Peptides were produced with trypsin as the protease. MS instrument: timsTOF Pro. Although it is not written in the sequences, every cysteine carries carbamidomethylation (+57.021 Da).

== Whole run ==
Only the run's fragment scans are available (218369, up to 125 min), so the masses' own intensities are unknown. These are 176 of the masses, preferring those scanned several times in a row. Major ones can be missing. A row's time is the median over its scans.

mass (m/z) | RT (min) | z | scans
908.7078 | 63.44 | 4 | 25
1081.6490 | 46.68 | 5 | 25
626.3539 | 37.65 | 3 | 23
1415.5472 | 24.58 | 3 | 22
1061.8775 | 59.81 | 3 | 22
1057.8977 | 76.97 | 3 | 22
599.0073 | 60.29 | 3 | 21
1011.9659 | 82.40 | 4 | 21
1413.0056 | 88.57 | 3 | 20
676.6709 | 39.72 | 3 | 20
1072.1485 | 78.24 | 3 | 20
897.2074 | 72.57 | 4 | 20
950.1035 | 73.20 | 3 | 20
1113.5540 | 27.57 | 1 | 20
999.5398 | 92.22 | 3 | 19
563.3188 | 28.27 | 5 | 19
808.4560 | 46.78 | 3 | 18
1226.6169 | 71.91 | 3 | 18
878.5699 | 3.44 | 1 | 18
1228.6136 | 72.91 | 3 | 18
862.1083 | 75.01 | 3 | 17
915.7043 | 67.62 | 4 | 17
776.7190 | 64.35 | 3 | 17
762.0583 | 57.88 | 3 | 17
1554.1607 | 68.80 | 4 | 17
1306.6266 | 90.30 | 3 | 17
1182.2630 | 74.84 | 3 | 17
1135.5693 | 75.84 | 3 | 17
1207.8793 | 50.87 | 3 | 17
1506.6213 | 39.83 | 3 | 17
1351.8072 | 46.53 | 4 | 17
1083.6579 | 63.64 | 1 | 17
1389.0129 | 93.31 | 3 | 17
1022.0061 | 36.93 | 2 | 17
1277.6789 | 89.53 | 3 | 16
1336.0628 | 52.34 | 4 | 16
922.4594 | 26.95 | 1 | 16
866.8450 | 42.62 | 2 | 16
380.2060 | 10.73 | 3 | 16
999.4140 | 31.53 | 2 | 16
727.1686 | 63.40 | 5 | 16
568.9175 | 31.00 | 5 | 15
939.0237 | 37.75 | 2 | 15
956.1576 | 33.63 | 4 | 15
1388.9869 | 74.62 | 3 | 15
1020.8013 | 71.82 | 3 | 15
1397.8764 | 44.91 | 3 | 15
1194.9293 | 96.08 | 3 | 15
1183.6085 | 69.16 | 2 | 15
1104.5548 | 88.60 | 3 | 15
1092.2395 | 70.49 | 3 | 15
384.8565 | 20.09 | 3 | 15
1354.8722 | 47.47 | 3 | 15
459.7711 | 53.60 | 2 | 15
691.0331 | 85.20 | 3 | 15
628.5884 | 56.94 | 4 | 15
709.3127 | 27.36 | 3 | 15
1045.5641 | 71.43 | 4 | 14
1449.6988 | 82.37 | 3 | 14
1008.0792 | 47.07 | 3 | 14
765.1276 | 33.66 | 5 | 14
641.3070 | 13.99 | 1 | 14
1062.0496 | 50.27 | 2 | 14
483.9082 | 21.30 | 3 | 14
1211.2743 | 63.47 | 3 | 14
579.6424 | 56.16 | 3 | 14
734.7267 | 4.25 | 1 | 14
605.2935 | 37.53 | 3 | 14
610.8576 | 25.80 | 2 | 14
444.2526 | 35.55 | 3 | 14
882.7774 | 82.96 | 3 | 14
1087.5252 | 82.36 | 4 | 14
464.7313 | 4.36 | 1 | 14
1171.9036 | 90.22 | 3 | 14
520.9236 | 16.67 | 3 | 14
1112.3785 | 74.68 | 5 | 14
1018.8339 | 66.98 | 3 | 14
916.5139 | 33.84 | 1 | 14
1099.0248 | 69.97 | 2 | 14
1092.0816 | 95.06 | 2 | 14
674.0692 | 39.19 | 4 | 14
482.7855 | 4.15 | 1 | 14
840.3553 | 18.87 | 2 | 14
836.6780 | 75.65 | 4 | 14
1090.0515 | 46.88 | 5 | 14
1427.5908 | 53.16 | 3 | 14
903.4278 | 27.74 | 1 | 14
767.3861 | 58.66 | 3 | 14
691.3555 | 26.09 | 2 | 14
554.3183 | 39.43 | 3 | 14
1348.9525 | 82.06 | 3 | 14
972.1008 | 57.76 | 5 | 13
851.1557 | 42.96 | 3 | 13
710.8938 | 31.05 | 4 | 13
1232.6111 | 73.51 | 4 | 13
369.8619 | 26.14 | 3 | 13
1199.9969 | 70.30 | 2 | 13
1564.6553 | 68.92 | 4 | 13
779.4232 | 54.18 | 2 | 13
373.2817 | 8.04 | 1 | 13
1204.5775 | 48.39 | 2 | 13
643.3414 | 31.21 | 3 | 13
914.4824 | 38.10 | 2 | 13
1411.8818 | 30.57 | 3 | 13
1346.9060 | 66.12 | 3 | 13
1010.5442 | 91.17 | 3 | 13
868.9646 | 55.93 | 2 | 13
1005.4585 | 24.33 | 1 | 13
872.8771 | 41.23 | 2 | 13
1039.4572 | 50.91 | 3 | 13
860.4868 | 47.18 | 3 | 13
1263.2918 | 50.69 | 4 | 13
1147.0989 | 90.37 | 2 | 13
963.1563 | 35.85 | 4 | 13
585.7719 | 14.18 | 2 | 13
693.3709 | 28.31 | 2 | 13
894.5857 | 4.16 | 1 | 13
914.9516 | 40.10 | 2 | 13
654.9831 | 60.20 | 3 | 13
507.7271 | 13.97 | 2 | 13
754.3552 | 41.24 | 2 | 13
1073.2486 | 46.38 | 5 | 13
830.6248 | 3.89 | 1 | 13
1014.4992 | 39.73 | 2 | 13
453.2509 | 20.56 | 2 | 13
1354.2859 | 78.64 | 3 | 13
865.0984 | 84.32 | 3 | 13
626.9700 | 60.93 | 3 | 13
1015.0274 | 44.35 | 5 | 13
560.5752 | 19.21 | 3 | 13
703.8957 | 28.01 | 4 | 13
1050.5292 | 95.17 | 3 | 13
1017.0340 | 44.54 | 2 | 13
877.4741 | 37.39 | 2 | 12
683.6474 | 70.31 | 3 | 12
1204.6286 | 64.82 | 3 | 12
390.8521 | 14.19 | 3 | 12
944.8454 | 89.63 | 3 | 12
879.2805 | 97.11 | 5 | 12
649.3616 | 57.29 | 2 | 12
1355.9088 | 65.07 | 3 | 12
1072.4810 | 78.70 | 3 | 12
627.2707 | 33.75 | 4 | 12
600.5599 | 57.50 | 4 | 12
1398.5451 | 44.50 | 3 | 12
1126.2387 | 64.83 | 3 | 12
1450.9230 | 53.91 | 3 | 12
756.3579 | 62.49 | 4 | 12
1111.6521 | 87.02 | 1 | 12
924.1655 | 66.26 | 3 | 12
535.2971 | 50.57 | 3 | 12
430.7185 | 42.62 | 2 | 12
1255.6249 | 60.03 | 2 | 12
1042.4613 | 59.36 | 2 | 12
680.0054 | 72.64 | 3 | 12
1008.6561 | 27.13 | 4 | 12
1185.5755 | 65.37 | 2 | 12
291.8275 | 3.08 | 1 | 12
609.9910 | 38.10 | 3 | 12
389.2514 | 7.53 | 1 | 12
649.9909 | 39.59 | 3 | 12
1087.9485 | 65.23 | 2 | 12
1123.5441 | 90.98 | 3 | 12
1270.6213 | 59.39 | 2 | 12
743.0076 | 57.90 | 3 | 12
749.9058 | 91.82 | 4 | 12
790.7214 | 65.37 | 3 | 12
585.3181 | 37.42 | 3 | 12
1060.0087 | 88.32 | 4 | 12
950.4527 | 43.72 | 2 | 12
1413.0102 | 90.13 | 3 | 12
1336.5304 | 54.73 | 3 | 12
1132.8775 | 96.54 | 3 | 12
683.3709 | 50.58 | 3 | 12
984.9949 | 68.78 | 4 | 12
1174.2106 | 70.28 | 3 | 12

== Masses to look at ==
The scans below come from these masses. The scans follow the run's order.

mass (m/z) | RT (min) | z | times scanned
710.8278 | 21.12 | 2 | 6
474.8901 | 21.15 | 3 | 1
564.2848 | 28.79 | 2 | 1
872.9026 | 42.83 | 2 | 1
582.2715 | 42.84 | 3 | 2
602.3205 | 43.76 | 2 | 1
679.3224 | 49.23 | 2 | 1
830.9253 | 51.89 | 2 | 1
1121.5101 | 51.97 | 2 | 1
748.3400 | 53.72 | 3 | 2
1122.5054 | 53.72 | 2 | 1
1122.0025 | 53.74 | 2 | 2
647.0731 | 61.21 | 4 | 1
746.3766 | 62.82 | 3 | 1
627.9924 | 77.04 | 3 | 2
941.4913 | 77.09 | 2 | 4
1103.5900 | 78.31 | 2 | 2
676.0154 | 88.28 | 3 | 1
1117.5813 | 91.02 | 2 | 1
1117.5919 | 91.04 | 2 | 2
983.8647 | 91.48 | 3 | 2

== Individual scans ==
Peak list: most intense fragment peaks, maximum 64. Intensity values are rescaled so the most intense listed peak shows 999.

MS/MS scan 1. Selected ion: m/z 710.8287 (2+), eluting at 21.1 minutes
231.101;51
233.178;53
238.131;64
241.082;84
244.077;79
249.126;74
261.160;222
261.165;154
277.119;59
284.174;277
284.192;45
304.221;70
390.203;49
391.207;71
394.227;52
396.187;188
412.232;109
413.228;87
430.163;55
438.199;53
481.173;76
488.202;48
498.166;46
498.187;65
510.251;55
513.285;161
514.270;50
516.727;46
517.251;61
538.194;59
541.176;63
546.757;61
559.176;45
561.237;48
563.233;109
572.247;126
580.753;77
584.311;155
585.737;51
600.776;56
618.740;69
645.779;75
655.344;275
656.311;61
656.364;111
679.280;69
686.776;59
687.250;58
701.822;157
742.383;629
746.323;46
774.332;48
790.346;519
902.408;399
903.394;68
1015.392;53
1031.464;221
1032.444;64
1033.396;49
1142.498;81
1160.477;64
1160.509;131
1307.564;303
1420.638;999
Fragment ions: none
Assignment: no reliable match

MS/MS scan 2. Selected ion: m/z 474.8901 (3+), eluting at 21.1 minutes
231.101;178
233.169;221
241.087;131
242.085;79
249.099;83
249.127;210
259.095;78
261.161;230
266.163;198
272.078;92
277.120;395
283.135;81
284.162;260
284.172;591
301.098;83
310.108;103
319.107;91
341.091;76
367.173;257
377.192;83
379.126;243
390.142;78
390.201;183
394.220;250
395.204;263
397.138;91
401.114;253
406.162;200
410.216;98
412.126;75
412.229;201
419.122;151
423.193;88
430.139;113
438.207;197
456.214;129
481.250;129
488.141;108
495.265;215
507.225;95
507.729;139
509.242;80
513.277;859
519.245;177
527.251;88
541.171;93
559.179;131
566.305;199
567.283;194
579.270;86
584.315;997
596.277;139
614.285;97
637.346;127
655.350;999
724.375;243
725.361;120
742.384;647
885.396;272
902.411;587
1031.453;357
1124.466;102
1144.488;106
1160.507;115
Fragment ions: none
Assignment: no reliable match

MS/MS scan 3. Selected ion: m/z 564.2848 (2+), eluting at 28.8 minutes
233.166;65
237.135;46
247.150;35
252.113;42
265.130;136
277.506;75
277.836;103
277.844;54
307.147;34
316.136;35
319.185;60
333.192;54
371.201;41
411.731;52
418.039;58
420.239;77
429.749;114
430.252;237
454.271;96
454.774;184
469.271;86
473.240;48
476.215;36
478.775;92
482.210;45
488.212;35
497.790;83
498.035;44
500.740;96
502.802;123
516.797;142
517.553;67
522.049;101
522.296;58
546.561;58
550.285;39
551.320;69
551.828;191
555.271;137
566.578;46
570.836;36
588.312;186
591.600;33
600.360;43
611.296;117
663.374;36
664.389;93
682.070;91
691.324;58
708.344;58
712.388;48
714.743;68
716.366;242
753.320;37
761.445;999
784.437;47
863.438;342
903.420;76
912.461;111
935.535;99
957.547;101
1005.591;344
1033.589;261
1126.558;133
Fragment ions:
y5	588.312
y6	716.366
y7	863.438
b2	265.130
b5	611.296
y3-NH3	371.201
y8-NH3^2+	473.240
a2	237.135
Assignment: (+27.99)-HVFQAEVNR
Confidence in the match: about even, 55%

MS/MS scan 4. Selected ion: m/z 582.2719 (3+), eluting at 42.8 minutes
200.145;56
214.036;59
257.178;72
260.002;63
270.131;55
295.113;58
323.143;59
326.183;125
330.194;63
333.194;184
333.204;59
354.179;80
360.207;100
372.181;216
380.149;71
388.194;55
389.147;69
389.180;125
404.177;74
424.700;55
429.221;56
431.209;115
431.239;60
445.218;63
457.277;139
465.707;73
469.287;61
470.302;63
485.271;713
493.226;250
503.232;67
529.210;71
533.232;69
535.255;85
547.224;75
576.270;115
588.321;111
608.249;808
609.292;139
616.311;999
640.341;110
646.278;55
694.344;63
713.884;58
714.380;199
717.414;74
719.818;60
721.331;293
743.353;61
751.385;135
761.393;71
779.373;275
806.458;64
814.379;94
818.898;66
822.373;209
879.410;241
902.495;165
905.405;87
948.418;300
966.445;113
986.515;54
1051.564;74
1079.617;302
Fragment ions:
y2	333.194
y3	493.226
y4	608.249
y5	721.331
y6	822.373
y7	879.410
y8	966.445
b4	372.181
b5	485.271
b6	616.311
b7	779.373
y8-H2O	948.418
b4-H2O	354.179
b8-H2O^2+	424.700
b9-H2O	905.405
a5	457.277
a7	751.385
precursor-H2O^3+	576.270
int MY	295.113
int IDC	389.147
Assignment: KGADIMYSGTIDCWK
Confidence in the match: almost certain, 99%

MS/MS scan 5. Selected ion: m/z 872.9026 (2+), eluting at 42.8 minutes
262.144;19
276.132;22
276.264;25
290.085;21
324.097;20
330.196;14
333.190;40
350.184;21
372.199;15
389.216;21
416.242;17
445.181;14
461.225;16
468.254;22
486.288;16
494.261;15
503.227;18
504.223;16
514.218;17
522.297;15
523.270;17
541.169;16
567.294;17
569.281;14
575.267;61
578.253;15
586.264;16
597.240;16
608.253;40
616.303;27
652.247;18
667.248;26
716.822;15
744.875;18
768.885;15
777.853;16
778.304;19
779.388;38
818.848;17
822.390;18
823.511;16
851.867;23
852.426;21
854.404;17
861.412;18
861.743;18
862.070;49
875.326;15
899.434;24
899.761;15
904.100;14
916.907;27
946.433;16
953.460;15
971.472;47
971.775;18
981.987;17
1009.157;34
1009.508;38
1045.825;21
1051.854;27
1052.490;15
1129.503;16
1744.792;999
Same neutral mass as scan 4, at another charge and at about the same time. The peaks in common include scan 4's b6, b7, y2, y4 and y6.
Fragment ions:
y2	333.190
y4	608.253
y6	822.390
y9	1129.503
b6	616.303
b7	779.388
b11^2+	569.281
b5-NH3	468.254
b10-NH3^2+	504.223
Assignment: KGADIMYSGTIDCWK
Confidence in the match: highly likely, 90%

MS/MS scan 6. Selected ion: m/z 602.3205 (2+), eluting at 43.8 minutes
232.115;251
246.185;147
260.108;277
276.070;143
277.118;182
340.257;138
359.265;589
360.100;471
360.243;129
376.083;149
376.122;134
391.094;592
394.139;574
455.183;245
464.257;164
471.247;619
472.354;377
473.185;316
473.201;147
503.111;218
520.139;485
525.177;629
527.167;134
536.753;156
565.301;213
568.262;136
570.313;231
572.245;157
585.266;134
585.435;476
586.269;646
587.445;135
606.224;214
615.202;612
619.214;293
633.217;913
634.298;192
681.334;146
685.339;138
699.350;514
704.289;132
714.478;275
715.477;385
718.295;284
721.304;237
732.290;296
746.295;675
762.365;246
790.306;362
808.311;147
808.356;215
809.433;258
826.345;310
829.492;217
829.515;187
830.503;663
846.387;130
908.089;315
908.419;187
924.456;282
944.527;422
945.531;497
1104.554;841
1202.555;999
Fragment ions:
y2	246.185
y3	359.265
y4	472.354
y5	585.435
y6	714.478
y7	829.492
y8	944.527
y9	1104.554
b2	260.108
b5	619.214
b6	732.290
y8-NH3^2+	464.257
a2	232.115
a6	704.289
int CDD	391.094
int DELI	471.247
int CDDE	520.139
y8 M+1	945.531
Assignment: VCDDELILVK
Confidence in the match: almost certain, 99%

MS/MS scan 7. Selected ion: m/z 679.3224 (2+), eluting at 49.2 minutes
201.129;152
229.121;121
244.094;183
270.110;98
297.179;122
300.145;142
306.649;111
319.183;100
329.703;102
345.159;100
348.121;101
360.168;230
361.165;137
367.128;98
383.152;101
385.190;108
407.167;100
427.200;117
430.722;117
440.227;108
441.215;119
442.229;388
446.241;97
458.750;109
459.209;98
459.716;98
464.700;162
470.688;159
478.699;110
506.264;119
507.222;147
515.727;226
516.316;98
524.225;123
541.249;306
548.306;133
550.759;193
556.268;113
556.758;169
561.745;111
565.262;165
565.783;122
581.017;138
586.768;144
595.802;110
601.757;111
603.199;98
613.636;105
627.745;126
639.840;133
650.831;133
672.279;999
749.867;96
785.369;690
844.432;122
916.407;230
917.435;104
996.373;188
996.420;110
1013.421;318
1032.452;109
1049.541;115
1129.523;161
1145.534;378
Fragment ions: none
Assignment: none found

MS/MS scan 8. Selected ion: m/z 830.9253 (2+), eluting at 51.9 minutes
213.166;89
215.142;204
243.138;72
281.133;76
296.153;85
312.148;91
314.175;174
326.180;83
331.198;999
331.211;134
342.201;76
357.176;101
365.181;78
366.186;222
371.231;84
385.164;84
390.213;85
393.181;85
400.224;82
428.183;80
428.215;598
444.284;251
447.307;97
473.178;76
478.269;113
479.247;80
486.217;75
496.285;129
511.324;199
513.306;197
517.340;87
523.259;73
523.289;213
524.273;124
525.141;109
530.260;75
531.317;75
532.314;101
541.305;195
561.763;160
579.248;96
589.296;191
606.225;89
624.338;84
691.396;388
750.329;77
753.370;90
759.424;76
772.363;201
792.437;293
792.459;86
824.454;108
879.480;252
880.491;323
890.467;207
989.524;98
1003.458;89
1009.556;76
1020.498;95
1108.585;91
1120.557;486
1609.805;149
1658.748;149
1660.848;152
Fragment ions:
y3	331.198
y4	444.284
y5	531.317
y7	759.424
y8	890.467
y10	1120.557
b2	243.138
b3	314.175
b4	428.215
b5	541.305
y5-H2O	513.306
b5-H2O	523.289
b5-NH3	524.273
b6-H2O	624.338
b7-H2O	753.370
a2	215.142
precursor	1660.848
Assignment: ELANITEMEVSIPSK
Confidence in the match: almost certain, 99%

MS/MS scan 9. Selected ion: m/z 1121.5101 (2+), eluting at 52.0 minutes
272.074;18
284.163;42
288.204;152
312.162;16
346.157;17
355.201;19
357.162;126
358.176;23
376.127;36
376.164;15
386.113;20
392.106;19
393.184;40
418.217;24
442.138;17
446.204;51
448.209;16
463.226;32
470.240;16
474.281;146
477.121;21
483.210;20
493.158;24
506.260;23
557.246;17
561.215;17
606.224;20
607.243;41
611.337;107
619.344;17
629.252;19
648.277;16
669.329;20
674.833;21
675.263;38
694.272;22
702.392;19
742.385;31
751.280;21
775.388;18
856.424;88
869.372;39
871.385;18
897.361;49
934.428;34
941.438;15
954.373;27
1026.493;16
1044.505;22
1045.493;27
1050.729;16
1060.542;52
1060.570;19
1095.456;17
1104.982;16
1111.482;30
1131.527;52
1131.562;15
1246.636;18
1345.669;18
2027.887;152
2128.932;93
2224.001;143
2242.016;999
Fragment ions:
y2	288.204
y3	474.281
y4	611.337
y5	742.385
y6	856.424
y8	1044.505
y9	1131.527
y11	1345.669
y13^2+	775.388
y16^2+	934.428
y17	2027.887
y18	2128.932
b4	446.204
b8	897.361
b10	1111.482
y8-H2O	1026.493
b3-H2O	357.162
b6-H2O	675.263
precursor	2242.016
int ACSG	376.127
int CAC	392.106
Assignment: LTCACSGFTLSSTNMHWIR
Confidence in the match: almost certain, 99%

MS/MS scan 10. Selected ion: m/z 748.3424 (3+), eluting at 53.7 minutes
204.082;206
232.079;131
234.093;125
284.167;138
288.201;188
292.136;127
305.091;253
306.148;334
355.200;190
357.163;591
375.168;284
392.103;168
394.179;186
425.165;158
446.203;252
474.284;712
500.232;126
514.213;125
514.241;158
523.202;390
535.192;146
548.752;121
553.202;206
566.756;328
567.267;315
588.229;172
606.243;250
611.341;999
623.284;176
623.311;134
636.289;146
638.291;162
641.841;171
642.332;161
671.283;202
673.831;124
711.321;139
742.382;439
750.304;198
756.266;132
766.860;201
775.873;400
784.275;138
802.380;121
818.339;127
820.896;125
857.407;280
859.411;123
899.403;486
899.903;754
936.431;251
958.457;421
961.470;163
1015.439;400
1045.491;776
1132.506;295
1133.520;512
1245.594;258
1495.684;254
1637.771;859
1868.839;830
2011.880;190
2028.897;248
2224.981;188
Compared with scan 9, the neutral mass is about 1.00 Da heavier. Recurring here: scan 9's b4, y2, y3, y4 and y5. Shifted by that mass, divided by the ion's charge: that scan's y6 to 857.407, y8 to 1045.491, y9 to 1132.506, y13^2+ to 775.873, y17 to 2028.897.
Fragment ions:
y2	288.201
y3	474.284
y4	611.341
y5	742.382
y6	857.407
y7	958.457
y8	1045.491
y9	1132.506
y9^2+	566.756
y10	1245.594
y10^2+	623.311
y11^2+	673.831
y13^2+	775.873
y14	1637.771
y15^2+	899.403
y16	1868.839
y17	2028.897
b3	375.168
b4	446.203
b5	606.243
b7	750.304
y8-H2O^2+	514.241
y13-H2O^2+	766.860
y17-NH3	2011.880
b3-H2O	357.163
b5-H2O	588.229
int CSG	305.091
int CAC	392.103
y15^2+ M+1	899.903
Assignment: LTCACSGFTLSSTN(+0.98)MHWIR
Confidence in the match: almost certain, 99%

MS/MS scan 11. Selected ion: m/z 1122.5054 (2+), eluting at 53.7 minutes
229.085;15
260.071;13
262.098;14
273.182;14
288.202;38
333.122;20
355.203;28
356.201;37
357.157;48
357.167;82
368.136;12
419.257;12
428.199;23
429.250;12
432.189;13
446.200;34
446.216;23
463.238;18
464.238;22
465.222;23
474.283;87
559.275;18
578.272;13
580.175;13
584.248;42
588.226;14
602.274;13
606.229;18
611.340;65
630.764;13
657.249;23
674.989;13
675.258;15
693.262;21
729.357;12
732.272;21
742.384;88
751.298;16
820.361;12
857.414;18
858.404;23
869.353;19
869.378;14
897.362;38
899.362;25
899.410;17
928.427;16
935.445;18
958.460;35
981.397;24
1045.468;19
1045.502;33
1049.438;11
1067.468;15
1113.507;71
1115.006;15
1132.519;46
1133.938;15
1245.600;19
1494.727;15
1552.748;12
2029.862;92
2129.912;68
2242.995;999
Fragment ions:
y2	288.202
y3	474.283
y4	611.340
y5	742.384
y6	857.414
y7	958.460
y8	1045.502
y9	1132.519
y10	1245.600
y15^2+	899.410
y18	2129.912
b4	446.200
b5	606.229
b6	693.262
b8	897.362
b3-H2O	357.157
b4-H2O	428.199
b5-H2O	588.226
b6-H2O	675.258
b7-H2O	732.272
precursor-NH3^2+	1113.507
precursor	2242.995
int TCA	333.122
Assignment: LTCACSGFTLSSTN(+0.98)MHWIR at M+1
Confidence in the match: highly likely, 90%

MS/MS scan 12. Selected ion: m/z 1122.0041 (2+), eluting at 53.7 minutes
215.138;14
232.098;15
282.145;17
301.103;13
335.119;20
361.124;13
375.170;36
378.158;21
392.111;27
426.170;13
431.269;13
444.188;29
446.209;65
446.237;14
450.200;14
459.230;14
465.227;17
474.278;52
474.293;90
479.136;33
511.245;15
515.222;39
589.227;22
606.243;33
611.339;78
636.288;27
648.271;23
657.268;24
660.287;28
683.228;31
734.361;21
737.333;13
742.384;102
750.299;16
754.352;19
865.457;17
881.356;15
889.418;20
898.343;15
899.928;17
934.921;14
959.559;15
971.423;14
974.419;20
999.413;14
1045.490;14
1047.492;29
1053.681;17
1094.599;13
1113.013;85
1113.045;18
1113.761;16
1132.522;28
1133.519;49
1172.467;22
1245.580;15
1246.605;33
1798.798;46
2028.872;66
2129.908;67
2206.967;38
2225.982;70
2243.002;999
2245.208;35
Same neutral mass as scan 10, in a different charge state and at about the same time. Shared peaks include that scan's b7, y3, y4, y5, y8, y9, y10 and y17.
Fragment ions:
y3	474.278
y4	611.339
y5	742.384
y8	1045.490
y9	1132.522
y10	1245.580
y16^2+	934.921
y17	2028.872
y18	2129.908
b2	215.138
b3	375.170
b4	446.209
b5	606.243
b7	750.299
precursor-H2O^2+	1113.013
precursor	2243.002
int CACS	479.136
Assignment: LTCACSGFTLSSTN(+0.98)MHWIR
Confidence in the match: highly likely, 95%

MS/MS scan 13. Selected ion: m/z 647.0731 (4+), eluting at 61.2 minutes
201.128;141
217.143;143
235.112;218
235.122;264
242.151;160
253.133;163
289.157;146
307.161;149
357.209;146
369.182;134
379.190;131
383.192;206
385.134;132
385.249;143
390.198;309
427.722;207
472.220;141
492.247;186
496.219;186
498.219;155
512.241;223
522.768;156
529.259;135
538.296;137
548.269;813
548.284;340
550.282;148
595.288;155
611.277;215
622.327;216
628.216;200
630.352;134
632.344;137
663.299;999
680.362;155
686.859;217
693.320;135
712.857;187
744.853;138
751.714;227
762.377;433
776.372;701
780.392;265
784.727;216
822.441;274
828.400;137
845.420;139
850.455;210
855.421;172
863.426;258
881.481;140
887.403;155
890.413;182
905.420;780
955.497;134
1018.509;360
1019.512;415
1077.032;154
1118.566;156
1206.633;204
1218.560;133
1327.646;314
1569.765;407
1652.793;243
Fragment ions:
y3	390.198
y6	663.299
y7	776.372
y8	905.420
y9	1018.509
y12^2+	712.857
y14	1652.793
y16^2+	955.497
y18^2+	1077.032
b2	235.112
b5	548.269
b17^2+	1019.512
y8-H2O	887.403
Assignment: FSVVDQEKIDKFMLELDGTENK
Confidence in the match: almost certain, 99%

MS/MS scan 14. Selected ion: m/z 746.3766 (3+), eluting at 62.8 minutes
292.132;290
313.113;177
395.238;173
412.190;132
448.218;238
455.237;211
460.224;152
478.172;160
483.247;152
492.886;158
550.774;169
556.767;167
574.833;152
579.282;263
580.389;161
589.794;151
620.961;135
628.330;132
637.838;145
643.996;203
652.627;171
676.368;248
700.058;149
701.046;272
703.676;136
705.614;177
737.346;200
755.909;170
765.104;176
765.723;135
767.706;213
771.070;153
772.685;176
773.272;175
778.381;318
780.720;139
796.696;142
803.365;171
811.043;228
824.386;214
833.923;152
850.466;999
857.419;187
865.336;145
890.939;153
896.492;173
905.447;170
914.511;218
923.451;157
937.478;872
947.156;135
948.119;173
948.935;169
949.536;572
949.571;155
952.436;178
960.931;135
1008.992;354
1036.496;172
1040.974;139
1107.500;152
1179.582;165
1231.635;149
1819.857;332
Fragment ions:
y7	850.466
y8	949.536
b9	824.386
b10	937.478
b11^2+	550.774
b12^2+	579.282
Assignment: VGSHITGGDIYGMVFENSLIK
Confidence in the match: highly likely, 90%

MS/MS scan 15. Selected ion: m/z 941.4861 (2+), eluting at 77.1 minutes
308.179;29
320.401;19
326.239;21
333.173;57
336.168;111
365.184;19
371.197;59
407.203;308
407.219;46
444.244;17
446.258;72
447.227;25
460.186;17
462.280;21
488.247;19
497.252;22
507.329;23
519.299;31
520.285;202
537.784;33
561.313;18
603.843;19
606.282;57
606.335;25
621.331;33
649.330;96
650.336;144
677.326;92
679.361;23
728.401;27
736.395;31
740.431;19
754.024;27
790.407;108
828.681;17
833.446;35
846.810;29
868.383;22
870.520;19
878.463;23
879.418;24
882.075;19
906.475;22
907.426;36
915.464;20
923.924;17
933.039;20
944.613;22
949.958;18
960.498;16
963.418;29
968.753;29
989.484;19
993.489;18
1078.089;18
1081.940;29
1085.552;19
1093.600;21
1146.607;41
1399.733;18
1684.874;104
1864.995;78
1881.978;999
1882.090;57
Fragment ions:
y3	333.173
y4	446.258
y5	606.282
y6	677.326
y7	790.407
b6	621.331
b10	993.489
b10^2+	497.252
b10-H2O^2+	488.247
b11-H2O^2+	537.784
Assignment: VAHALESDLGVIACIGEK
Confidence in the match: highly likely, 90%

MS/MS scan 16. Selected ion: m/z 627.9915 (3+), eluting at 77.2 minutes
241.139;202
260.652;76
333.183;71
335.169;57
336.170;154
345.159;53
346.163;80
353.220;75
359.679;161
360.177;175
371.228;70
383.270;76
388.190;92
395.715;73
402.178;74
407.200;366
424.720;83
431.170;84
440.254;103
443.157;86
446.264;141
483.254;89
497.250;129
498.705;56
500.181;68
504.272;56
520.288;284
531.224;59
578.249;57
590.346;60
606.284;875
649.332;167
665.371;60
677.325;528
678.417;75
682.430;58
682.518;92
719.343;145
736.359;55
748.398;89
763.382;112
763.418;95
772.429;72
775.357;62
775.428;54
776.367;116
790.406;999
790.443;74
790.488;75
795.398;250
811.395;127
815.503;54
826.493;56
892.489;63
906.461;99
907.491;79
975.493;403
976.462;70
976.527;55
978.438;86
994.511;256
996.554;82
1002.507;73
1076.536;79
The same neutral mass as scan 15, in a different charge state and at about the same time. The peaks in common include scan 15's b10^2+, y4, y5, y6 and y7.
Fragment ions:
y3	333.183
y4	446.264
y5	606.284
y6	677.325
y7	790.406
y7^2+	395.715
b10^2+	497.250
b10-H2O	975.493
int IAC	345.159
int ACIG	402.178
Assignment: VAHALESDLGVIACIGEK
Confidence in the match: highly likely, 90%

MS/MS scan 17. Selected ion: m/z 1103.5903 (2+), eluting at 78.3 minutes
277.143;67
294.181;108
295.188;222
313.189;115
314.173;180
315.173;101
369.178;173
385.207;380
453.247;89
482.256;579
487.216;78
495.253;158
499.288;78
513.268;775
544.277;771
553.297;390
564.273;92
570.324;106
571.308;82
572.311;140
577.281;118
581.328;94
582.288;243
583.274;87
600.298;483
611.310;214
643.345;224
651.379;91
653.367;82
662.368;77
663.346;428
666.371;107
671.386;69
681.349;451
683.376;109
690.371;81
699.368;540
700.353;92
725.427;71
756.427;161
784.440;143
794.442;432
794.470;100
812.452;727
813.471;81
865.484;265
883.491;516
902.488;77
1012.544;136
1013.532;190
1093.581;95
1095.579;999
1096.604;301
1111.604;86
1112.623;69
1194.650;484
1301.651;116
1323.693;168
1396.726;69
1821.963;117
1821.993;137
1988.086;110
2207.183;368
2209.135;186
Fragment ions:
y2	294.181
y4	544.277
y5	643.345
y6	756.427
y9	1095.579
y10	1194.650
y11	1323.693
y16	1821.963
b3	314.173
b4	385.207
b5	513.268
b6	600.298
b7	699.368
b8	812.452
b9	883.491
b10	1012.544
b11	1111.604
y16-H2O^2+	902.488
y18-H2O	1988.086
b5-H2O	495.253
b6-H2O	582.288
b6-NH3	583.274
b7-H2O	681.349
b8-H2O	794.442
b9-H2O	865.484
b11-H2O	1093.581
int LAQ	313.189
int PNQL	453.247
Assignment: EALAQSVLAEVPNQLVSYFK
Confidence in the match: almost certain, 99%

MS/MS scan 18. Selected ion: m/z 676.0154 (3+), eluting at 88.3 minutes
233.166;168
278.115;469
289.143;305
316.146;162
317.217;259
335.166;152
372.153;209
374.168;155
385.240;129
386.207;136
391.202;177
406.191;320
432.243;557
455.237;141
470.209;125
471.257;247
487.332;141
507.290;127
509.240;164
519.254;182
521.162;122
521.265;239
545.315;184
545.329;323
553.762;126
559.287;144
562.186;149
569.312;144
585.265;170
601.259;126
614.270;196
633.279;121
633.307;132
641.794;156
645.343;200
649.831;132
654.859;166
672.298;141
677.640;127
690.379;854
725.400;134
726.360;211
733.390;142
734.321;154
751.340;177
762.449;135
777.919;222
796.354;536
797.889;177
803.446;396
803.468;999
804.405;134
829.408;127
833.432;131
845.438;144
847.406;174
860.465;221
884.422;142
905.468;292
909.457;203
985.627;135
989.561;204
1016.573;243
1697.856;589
Fragment ions:
y6	690.379
y7	803.468
y9	989.561
b2	278.115
b3	391.202
b4	519.254
b5	633.307
b6	796.354
b7	909.457
y3-NH3	386.207
b3-NH3	374.168
Assignment: NYLQNYIQSVLSSIDLR
Confidence in the match: highly likely, 90%

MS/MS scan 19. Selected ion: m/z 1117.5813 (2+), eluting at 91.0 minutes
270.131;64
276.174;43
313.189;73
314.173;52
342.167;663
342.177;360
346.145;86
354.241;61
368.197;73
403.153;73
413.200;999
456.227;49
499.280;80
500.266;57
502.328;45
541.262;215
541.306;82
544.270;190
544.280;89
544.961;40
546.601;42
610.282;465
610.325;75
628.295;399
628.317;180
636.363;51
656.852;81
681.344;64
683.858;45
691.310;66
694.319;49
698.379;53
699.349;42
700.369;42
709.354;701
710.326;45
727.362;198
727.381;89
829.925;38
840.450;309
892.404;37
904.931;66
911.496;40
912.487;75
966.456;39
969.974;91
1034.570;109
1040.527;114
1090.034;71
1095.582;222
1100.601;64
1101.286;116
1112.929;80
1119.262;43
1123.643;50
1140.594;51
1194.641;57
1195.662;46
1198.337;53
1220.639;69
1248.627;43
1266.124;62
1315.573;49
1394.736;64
Compared with scan 17, this peptide measures about 27.98 Da heavier. Shared peaks include that scan's y4, y9 and y10. Moved by the same mass: that scan's b5 to 541.262, b6 to 628.295, b7 to 727.362, b8 to 840.450, b10 to 1040.527.
Fragment ions:
y4	544.280
y9	1095.582
y10	1194.641
y12	1394.736
b3	342.167
b4	413.200
b5	541.262
b6	628.295
b7	727.362
b8	840.450
b9	911.496
b10	1040.527
b6-H2O	610.282
b7-H2O	709.354
b7-NH3	710.326
a3	314.173
int LAQ	313.189
Assignment: (+27.99)-EALAQSVLAEVPNQLVSYFK
Confidence in the match: highly likely, 90%

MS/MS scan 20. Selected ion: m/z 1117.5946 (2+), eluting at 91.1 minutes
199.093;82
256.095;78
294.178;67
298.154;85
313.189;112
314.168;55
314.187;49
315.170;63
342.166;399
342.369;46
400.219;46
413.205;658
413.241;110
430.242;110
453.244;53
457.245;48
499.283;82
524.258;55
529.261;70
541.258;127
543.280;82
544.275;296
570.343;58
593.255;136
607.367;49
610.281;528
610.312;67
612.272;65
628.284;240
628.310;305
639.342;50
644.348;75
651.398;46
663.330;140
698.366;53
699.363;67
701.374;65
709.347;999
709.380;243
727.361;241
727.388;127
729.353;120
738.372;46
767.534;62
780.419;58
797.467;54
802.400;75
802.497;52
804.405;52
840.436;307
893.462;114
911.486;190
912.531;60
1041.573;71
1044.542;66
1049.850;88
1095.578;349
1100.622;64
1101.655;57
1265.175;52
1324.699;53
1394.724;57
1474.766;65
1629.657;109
The same precursor as scan 19 and at about the same time. Recurring here: scan 19's b5, b6, b7, b8, b9, y4, y9 and y12.
Fragment ions:
y2	294.178
y3	457.245
y4	544.275
y9	1095.578
y12	1394.724
b3	342.166
b4	413.205
b5	541.258
b6	628.284
b7	727.361
b8	840.436
b9	911.486
b6-H2O	610.281
b7-H2O	709.347
b9-H2O	893.462
a3	314.168
a7	699.363
int LAQS	400.219
int VLAE	413.241
int PNQL	453.244
int PNQLVS	639.342
Assignment: (+27.99)-EALAQSVLAEVPNQLVSYFK
Confidence in the match: highly likely, 90%

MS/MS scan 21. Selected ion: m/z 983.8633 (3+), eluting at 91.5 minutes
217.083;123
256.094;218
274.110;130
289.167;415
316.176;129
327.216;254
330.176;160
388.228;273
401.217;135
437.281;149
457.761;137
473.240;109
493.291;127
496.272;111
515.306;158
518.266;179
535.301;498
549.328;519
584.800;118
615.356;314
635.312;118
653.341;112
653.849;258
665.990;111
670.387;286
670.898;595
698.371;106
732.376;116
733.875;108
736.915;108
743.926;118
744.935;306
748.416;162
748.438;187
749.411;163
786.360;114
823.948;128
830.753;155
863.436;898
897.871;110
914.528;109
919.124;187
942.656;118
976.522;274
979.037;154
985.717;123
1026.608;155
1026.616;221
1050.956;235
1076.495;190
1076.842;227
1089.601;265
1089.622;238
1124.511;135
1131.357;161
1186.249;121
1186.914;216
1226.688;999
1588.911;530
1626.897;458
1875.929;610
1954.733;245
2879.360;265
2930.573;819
Fragment ions:
y2	289.167
y3	388.228
y4	535.301
y6	748.416
y7	863.436
y8	976.522
y9	1089.601
y11^2+	653.341
y13^2+	732.376
b3	327.216
b9	1026.608
b10^2+	549.328
b11	1226.688
b12^2+	670.387
b13^2+	743.926
y4-NH3	518.266
b15-H2O	1626.897
b18-NH3^2+	979.037
Assignment: AVRPNLYVIAELFTGSELIDNVFVNR
Confidence in the match: almost certain, 99%

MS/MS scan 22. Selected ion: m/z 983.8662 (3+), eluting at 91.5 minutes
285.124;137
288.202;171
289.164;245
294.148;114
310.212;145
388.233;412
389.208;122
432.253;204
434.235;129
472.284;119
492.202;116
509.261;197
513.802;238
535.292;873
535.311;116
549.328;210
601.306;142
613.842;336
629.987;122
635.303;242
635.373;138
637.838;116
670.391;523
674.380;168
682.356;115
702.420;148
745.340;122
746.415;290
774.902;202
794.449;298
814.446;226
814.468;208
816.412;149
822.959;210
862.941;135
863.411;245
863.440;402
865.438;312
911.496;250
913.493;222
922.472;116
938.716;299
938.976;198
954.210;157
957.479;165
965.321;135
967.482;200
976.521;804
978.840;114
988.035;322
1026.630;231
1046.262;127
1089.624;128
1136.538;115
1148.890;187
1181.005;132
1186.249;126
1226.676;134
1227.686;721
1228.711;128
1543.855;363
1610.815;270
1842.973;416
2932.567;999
The same precursor as scan 21 and at about the same time. Shared peaks include scan 21's b11, b12^2+, y2, y3, y4, y7, y8 and y9.
Fragment ions:
y2	289.164
y3	388.233
y4	535.292
y7	863.440
y8	976.521
y9	1089.624
y14	1610.815
b7	814.446
b9	1026.630
b9^2+	513.802
b10^2+	549.328
b11	1226.676
b11^2+	613.842
b12^2+	670.391
b14^2+	794.449
b15^2+	822.959
y10-NH3^2+	601.306
b17-H2O	1842.973
b17-NH3^2+	922.472
Assignment: AVRPNLYVIAELFTGSELIDNVFVNR
Confidence in the match: almost certain, 99%

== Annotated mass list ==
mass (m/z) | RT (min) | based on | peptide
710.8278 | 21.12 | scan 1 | unlabelled
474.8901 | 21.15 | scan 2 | unlabelled
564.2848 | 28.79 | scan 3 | (+27.99)-HVFQAEVNR (uncertain)
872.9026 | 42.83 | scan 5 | KGADIMYSGTIDCWK
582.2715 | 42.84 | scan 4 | KGADIMYSGTIDCWK
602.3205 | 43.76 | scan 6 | VCDDELILVK
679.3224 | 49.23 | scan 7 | unlabelled
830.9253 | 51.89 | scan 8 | ELANITEMEVSIPSK
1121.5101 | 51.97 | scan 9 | LTCACSGFTLSSTNMHWIR
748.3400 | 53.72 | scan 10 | LTCACSGFTLSSTN(+0.98)MHWIR
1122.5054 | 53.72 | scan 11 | LTCACSGFTLSSTN(+0.98)MHWIR at M+1
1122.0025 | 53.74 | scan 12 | LTCACSGFTLSSTN(+0.98)MHWIR
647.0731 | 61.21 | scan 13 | FSVVDQEKIDKFMLELDGTENK
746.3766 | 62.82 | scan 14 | VGSHITGGDIYGMVFENSLIK
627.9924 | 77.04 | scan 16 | VAHALESDLGVIACIGEK
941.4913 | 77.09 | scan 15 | VAHALESDLGVIACIGEK
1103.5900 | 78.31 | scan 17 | EALAQSVLAEVPNQLVSYFK
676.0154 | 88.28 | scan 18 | NYLQNYIQSVLSSIDLR
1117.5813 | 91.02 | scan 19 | (+27.99)-EALAQSVLAEVPNQLVSYFK
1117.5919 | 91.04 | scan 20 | (+27.99)-EALAQSVLAEVPNQLVSYFK
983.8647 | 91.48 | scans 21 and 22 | AVRPNLYVIAELFTGSELIDNVFVNR